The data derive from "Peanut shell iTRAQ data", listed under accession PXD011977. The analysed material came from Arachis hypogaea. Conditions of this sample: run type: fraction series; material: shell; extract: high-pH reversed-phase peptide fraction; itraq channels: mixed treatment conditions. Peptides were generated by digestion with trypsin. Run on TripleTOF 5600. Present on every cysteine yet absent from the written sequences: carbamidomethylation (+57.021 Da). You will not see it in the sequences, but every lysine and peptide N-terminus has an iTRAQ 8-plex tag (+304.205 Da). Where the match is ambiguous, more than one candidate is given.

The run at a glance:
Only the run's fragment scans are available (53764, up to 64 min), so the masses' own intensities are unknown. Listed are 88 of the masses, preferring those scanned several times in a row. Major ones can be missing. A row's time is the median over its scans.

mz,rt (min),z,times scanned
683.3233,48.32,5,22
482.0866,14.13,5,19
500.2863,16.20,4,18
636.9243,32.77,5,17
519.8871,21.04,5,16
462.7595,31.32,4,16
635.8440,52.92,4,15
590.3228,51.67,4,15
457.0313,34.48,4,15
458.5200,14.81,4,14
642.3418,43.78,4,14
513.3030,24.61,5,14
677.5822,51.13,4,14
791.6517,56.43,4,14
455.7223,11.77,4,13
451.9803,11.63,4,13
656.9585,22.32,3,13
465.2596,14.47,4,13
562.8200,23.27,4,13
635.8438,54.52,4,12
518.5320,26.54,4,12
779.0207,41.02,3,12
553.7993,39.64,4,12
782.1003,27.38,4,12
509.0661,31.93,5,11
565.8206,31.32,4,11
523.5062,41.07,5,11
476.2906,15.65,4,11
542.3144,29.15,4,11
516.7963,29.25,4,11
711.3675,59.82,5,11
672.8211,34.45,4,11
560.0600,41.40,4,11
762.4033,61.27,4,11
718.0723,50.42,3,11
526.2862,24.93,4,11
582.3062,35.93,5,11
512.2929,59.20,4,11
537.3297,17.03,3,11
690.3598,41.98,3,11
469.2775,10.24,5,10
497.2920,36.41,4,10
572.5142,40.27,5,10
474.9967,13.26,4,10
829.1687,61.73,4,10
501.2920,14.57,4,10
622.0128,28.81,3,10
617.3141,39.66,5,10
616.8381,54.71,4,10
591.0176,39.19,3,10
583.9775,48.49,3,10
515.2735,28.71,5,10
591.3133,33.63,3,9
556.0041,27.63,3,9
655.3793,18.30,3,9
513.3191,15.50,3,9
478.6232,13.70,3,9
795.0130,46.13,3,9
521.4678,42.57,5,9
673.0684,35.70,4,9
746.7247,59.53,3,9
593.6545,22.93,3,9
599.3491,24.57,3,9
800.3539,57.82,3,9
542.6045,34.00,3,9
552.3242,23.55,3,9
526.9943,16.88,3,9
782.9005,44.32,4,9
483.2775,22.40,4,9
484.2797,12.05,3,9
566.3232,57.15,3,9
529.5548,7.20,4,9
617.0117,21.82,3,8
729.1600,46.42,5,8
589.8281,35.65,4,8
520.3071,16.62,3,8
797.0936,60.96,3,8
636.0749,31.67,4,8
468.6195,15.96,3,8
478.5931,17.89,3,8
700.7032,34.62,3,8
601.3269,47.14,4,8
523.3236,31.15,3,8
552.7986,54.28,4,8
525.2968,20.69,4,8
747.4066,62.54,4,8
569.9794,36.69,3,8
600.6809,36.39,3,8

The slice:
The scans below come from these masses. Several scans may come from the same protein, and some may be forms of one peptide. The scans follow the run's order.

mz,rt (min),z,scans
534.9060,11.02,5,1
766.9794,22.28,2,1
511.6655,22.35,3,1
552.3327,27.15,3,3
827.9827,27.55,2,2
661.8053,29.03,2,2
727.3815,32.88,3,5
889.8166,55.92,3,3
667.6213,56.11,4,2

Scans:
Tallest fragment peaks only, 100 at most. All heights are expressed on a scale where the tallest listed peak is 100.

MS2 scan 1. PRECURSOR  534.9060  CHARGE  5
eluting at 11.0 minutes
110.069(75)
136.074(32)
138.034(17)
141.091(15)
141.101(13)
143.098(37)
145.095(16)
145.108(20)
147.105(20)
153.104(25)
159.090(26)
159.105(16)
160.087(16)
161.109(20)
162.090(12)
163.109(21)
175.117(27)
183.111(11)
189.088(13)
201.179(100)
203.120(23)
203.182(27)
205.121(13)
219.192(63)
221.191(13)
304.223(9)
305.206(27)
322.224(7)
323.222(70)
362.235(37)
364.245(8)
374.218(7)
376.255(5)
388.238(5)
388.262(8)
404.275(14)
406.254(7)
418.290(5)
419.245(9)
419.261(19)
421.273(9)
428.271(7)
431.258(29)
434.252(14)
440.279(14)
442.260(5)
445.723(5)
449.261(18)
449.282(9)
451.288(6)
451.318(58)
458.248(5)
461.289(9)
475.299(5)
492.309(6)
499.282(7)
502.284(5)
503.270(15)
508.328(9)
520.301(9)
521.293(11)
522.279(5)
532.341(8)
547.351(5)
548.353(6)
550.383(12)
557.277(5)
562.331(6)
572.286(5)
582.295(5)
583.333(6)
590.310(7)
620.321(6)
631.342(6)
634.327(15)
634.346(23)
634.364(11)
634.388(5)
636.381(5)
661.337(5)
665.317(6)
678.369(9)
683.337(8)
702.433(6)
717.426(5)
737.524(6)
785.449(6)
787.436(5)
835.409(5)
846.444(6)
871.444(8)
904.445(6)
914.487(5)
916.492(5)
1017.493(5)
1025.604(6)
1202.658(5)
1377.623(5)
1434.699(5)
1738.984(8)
Assignment: none found

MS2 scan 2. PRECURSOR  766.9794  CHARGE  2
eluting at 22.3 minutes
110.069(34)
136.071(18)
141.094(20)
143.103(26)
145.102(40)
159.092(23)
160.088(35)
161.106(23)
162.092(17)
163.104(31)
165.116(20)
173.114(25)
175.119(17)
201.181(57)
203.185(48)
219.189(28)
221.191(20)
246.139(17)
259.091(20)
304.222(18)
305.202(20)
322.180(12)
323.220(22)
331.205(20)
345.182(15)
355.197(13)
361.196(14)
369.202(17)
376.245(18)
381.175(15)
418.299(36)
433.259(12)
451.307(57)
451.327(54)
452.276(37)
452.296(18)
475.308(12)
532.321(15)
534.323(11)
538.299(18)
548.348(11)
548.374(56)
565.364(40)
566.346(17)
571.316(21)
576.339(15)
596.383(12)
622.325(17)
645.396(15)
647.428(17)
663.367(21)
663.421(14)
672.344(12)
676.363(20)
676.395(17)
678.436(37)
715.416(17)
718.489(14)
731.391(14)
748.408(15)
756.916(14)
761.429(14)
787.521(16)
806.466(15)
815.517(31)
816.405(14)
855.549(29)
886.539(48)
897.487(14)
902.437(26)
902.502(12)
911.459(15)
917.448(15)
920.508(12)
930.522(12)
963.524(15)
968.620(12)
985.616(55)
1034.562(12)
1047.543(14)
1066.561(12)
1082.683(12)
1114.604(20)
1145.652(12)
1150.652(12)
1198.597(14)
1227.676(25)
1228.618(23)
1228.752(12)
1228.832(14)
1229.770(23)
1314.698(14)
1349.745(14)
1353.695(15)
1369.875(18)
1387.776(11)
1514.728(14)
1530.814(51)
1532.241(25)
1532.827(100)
Assignment: FLLHAVPK
Match confidence: 99%
Peak identities:
- y2, 548.374
- b6, 985.616
- b5, 886.539
- b2, 565.364
- b3, 678.436
- b1, 452.276
- imm H, 110.069
- b4, 815.517
- y5, 855.549
- y3, 647.428
- y4, 718.489
- b7, 1082.683
- y6, 968.620

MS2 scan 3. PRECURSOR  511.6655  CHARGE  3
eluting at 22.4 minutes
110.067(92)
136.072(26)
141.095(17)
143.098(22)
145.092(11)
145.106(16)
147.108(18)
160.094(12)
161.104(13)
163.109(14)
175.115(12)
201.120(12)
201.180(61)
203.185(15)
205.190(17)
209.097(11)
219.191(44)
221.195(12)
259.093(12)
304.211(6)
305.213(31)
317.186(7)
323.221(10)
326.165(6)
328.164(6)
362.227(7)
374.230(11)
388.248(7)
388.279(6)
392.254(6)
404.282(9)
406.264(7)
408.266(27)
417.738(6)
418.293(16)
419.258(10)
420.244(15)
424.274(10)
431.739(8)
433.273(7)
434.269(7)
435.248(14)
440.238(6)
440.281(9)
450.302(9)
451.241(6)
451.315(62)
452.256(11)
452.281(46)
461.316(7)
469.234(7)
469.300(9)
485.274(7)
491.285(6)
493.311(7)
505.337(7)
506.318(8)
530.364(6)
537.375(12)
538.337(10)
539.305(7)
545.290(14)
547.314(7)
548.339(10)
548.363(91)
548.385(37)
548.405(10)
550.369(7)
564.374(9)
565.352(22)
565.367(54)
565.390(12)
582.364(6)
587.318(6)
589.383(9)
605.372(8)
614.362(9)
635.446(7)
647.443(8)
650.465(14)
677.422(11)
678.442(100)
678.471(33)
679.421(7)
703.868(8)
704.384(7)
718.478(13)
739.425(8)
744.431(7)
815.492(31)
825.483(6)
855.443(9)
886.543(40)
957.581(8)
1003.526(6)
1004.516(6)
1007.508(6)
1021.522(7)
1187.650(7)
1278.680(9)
Same neutral mass as scan 2, in a different charge state and at about the same time. Recurring here: scan 2's b1, b2, b3, b5, y2, y3 and y4.
Assignment: FLLHAVPK
Match confidence: 99%
Peak identities:
- b3, 678.442
- y2, 548.363
- y1, 451.315
- b2, 565.367
- b1, 452.281
- b5, 886.543
- b4, 815.492
- intact tag, 305.213
- a3, 650.465
- y4, 718.478
- a2, 537.375
- y3, 647.443
- b6++, 493.311

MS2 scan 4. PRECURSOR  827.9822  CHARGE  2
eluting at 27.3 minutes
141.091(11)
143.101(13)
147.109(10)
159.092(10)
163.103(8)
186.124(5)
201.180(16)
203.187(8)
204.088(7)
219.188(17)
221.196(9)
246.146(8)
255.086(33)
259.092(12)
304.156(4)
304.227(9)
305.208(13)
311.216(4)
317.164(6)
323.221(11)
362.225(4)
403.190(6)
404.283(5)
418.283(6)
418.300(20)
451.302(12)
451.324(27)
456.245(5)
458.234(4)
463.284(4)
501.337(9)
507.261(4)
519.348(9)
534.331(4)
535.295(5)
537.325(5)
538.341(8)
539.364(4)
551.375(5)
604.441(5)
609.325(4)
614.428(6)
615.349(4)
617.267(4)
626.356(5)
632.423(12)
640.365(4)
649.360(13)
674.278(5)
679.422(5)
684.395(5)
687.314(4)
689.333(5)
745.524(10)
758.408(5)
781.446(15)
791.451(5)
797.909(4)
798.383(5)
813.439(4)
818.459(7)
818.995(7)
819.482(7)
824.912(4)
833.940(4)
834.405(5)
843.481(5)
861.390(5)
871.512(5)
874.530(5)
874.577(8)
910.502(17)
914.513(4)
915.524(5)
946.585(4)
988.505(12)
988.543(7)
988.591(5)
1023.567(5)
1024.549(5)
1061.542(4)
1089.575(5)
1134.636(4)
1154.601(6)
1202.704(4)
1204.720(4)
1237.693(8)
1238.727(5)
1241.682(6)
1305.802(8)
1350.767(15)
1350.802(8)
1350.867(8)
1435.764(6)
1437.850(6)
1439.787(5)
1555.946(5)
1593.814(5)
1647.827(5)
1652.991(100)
Assignment: LTILEGGESK
Match confidence: 95%
Peak identities:
- y1, 451.324
- b1, 418.300
- y5, 781.446
- b3, 632.423
- b4, 745.524
- b2, 519.348
- b2-H2O, 501.337
- b5, 874.577
- y2, 538.341
- y9, 1237.693
- prec-H2O++, 818.995
- prec-NH3++, 819.482
- b3-H2O, 614.428
- y7, 1023.567
- a3, 604.441
- b7, 988.591

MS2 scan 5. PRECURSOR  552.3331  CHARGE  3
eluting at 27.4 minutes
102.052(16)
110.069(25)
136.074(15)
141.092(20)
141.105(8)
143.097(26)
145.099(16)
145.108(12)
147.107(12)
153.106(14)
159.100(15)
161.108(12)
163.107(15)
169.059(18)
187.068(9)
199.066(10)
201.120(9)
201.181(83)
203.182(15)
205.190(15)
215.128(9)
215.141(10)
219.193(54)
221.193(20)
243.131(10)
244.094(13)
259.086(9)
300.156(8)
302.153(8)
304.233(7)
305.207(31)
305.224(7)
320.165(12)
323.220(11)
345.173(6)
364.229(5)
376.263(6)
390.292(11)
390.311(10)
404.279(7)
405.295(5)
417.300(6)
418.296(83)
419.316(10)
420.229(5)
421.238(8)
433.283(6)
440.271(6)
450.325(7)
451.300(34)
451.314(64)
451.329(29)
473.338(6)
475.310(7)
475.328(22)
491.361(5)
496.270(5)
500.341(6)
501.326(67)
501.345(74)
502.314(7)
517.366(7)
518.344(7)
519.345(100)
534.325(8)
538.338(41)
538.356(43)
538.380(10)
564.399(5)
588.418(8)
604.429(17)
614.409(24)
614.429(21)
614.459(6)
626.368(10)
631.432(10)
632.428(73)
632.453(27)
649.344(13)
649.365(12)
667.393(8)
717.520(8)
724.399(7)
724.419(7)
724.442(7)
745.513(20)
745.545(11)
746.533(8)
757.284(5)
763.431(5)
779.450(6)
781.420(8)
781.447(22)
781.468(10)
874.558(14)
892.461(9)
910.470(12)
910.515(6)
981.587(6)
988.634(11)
Same neutral mass as scan 4, in a different charge state and at about the same time. Recurring here: scan 4's b1, b2, b3, b4, b5, y1 and y5.
Assignment: LTILEGGESK
Match confidence: 95%
Peak identities:
- b2, 519.345
- b1, 418.296
- b3, 632.428
- b2-H2O, 501.326
- y1, 451.314
- y2, 538.356
- b3-H2O, 614.409
- y5, 781.447
- b4, 745.513
- a3, 604.429
- b5, 874.558
- internal EGG, 244.094
- y6, 910.470
- y6-H2O, 892.461
- y3, 667.393
- internal LEG, 300.156
- a4, 717.520
- y4, 724.419
- y5-H2O, 763.431

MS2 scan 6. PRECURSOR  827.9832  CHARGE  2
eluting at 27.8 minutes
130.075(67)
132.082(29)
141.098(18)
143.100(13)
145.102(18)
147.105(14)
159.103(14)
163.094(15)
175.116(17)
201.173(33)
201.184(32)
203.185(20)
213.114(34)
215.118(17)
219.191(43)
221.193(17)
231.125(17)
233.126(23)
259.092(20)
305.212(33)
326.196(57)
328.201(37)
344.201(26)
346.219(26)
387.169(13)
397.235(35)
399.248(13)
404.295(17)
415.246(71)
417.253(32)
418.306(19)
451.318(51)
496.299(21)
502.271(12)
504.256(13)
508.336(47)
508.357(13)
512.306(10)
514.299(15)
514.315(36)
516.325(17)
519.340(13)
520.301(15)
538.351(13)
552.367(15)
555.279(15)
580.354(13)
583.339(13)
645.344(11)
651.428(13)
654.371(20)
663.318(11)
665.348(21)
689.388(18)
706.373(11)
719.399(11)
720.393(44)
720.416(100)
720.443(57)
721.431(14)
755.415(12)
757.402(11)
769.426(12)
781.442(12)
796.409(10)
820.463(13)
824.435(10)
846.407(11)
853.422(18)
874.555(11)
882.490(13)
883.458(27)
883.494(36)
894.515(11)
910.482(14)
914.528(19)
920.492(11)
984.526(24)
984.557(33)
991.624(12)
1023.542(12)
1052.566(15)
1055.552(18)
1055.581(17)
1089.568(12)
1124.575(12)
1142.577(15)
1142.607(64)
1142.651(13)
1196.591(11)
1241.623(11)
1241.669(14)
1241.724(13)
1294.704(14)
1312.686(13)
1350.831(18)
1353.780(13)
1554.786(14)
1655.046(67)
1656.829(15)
Same precursor as scan 4. The peaks in common include that scan's b2, y1, y2 and y5.
Assignment: LTILEGGESK
Match confidence: 85%
Lower-ranked matches: something else [15%]
Peak identities:
- y1, 451.318
- intact tag, 305.212
- y6, 910.482
- b2, 519.340
- y2, 538.351
- y5, 781.442
- y7, 1023.542
- b5, 874.555

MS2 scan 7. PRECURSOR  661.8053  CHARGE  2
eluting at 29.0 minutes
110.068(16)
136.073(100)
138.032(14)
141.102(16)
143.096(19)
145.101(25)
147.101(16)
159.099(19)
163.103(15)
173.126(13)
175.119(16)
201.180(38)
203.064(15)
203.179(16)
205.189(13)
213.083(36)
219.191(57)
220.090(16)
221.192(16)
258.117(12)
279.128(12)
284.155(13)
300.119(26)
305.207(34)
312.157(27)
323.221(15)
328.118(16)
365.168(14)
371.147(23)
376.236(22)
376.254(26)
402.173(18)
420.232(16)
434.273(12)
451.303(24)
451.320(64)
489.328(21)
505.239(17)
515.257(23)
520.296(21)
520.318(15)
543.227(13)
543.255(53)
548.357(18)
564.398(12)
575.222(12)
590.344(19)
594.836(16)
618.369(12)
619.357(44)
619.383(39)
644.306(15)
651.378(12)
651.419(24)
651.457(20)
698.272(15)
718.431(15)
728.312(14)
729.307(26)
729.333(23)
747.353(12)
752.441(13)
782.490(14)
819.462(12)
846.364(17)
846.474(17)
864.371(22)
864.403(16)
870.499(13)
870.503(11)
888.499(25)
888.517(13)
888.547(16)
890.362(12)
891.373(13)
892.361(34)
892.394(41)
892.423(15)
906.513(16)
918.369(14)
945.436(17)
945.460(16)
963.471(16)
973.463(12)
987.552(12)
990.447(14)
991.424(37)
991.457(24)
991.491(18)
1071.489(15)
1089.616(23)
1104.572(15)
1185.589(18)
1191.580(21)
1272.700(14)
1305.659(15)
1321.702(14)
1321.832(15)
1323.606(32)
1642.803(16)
Assignment: none found

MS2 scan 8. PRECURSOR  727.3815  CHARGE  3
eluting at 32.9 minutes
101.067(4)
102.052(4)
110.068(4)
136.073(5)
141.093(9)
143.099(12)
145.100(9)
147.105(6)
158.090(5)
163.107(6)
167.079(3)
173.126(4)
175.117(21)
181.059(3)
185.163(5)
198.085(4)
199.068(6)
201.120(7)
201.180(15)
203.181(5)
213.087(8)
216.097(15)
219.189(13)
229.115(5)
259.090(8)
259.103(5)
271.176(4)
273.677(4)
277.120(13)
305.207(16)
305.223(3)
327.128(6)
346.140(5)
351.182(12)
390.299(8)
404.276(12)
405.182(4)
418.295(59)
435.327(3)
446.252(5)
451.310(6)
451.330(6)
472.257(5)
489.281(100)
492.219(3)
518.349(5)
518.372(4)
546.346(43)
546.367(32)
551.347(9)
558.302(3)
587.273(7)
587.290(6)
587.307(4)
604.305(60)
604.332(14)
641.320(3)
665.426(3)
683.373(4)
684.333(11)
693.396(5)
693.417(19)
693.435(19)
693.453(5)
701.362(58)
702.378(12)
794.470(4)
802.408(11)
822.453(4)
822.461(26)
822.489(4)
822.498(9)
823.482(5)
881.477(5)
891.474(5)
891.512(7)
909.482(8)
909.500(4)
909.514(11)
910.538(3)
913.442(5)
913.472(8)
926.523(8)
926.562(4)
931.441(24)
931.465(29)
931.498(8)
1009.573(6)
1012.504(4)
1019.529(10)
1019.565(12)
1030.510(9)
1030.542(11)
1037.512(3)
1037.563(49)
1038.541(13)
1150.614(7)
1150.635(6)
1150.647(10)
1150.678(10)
Assignment: IQFESQLVETPN[Deamidated]GGSLR
Match confidence: 99%
Peak identities:
- y5, 489.281
- y6, 604.305
- b1, 418.295
- y7, 701.362
- b6, 1037.563
- b2, 546.346
- b4, 822.461
- y9, 931.441
- y1, 175.117
- b3, 693.417
- internal SQ, 216.097
- internal FE, 277.120
- y7++, 351.182
- y7-NH3, 684.333
- y8, 802.408
- b6-H2O, 1019.529
- y10, 1030.510
- a1, 390.299
- internal PN[Deamidated], 213.087
- y6-NH3, 587.273
- internal PN[Deamidated]GG, 327.128
- b7, 1150.635
- b5-H2O, 891.474
- y5-NH3, 472.257
- internal VE, 229.115
- y9-H2O, 913.442
- y1-NH3, 158.090
- y10-H2O, 1012.504
- a4, 794.470
- y2-NH3, 271.176
- internal SQ-H2O, 198.085
- b5, 909.500
- a3, 665.426

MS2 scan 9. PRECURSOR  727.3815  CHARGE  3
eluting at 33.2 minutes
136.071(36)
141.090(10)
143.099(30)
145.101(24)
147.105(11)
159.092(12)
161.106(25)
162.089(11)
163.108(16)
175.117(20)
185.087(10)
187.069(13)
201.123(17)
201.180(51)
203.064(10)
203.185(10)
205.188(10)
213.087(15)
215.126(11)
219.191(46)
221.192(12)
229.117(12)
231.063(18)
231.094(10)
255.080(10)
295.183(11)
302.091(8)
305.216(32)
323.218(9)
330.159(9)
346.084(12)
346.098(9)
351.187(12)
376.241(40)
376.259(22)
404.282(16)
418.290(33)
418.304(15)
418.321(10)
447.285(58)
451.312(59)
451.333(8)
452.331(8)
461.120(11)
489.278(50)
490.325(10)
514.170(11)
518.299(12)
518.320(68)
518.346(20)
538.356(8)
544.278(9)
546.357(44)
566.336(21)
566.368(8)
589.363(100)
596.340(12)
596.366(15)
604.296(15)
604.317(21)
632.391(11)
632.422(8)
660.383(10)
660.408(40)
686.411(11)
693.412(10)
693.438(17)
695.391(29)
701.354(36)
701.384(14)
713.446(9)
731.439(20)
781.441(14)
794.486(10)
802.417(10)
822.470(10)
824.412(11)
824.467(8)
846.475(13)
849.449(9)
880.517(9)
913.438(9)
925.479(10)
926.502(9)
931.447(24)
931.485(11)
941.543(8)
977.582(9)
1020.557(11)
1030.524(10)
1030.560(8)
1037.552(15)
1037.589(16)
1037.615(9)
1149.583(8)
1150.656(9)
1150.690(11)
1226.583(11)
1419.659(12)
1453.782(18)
The same precursor as scan 8 and at about the same time. The peaks in common include that scan's y1, y5, y6, y7, y7++, y8, y9 and y10.
Assignment: IQFESQLVETPN[Deamidated]GGSLR
Match confidence: 99%
Peak identities:
- y5, 489.278
- b2, 546.357
- y7, 701.354
- b1, 418.290
- y9, 931.447
- y1, 175.117
- b6, 1037.552
- y6, 604.296
- y7++, 351.187
- y8, 802.417
- b3, 693.412
- b4, 822.470
- y10, 1030.524
- b7, 1150.656
- y9-H2O, 913.438

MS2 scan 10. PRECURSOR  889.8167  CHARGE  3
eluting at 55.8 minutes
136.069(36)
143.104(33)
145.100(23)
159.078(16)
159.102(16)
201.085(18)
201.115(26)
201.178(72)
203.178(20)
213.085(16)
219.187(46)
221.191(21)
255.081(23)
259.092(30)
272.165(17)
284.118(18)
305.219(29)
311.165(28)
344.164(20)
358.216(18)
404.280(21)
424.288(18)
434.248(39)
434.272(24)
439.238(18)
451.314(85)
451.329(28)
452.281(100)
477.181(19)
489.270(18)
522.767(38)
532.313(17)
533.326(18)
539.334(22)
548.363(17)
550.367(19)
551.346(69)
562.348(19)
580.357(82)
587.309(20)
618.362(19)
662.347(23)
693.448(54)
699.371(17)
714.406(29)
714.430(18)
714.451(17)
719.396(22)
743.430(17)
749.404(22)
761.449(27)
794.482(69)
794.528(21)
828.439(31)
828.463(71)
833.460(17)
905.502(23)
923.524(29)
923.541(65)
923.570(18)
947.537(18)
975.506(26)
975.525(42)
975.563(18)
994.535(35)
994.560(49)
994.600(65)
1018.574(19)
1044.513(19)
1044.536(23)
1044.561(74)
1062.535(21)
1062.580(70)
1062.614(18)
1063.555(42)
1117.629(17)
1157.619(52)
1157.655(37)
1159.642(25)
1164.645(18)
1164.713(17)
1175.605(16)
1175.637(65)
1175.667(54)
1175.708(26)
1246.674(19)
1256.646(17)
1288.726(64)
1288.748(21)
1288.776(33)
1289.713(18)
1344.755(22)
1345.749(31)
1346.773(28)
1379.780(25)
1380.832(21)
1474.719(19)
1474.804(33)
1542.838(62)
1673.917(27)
Assignment: FVYNFSIIGGTGLAETLEK
Match confidence: 99%
Peak identities:
- b1, 452.281
- y1, 451.314
- y2, 580.357
- b4, 828.463
- b2, 551.346
- y4, 794.482
- y5, 923.541
- b7, 1175.637
- b8, 1288.726
- b12-H2O, 1542.838
- y3, 693.448
- b7-H2O, 1157.619
- y6, 994.560
- b5, 975.525
- b9, 1345.749
- b3, 714.406
- b13, 1673.917
- y11, 1379.780
- b6-H2O, 1044.536
- b6, 1062.535
- y2-H2O, 562.348
- a1, 424.288
- y6-NH3++, 489.270

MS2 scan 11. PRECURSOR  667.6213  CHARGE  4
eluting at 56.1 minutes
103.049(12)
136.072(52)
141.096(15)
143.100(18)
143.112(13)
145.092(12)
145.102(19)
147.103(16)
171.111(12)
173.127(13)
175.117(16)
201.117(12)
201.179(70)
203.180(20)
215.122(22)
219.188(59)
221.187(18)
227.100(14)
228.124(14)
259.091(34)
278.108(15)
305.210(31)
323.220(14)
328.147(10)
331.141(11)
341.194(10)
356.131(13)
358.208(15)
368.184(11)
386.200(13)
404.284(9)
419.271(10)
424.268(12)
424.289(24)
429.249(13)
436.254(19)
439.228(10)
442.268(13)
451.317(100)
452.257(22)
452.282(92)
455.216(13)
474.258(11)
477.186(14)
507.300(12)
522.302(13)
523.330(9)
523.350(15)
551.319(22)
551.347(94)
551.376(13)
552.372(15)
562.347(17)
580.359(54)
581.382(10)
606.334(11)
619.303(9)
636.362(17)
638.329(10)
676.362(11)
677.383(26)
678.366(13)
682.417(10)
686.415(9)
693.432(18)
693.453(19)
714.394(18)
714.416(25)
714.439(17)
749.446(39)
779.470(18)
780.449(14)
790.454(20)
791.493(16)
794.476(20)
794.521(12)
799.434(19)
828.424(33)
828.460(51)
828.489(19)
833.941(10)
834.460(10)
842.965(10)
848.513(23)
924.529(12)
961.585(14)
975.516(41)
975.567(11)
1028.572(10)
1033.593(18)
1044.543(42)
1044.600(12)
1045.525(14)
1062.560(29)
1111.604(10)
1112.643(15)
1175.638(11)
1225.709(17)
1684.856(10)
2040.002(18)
Same neutral mass as scan 10, in a different charge state and at about the same time. Shared peaks include that scan's b2, b3, b4, b5, b7, y1, y2 and y3.
Assignment: FVYNFSIIGGTGLAETLEK
Match confidence: 99%
Peak identities:
- y1, 451.317
- b2, 551.347
- b1, 452.282
- y2, 580.359
- b4, 828.460
- b6-H2O, 1044.543
- b5, 975.516
- b6, 1062.560
- b3, 714.416
- a1, 424.289
- y13-H2O++, 794.476
- y3, 693.453
- y2-H2O, 562.347
- a2, 523.350
- b6-NH3, 1045.525
- b7, 1175.638
- a3, 686.415

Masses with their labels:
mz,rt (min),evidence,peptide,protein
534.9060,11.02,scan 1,not assigned,-
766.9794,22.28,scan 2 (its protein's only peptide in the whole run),FLLHAVPK,Bet v I/Major latex protein domain-containing protein (A0A445BN93) (rests on one peptide)
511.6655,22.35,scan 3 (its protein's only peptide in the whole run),FLLHAVPK,Bet v I/Major latex protein domain-containing protein (A0A445BN93) (rests on one peptide)
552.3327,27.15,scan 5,LTILEGGESK,Bet v I/Major latex protein domain-containing protein (A0A444ZFJ7)
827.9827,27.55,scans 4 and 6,LTILEGGESK,Bet v I/Major latex protein domain-containing protein (A0A444ZFJ7)
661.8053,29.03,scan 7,not assigned,-
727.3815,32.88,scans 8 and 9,IQFESQLVETPN[Deamidated]GGSLR,Bet v I/Major latex protein domain-containing protein (A0A444ZFJ7)
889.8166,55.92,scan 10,FVYNFSIIGGTGLAETLEK,Bet v I/Major latex protein domain-containing protein (A0A444ZFJ7)
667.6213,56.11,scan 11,FVYNFSIIGGTGLAETLEK,Bet v I/Major latex protein domain-containing protein (A0A444ZFJ7)

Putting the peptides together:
- Scans 4, 5, 6, 8, 9, 10 and 11: 3 peptides of Bet v I/Major latex protein domain-containing protein (Ahy_B04g070186, A0A444ZFJ7). These scans cover residues 56-65 and 79-114 of its 157 residues.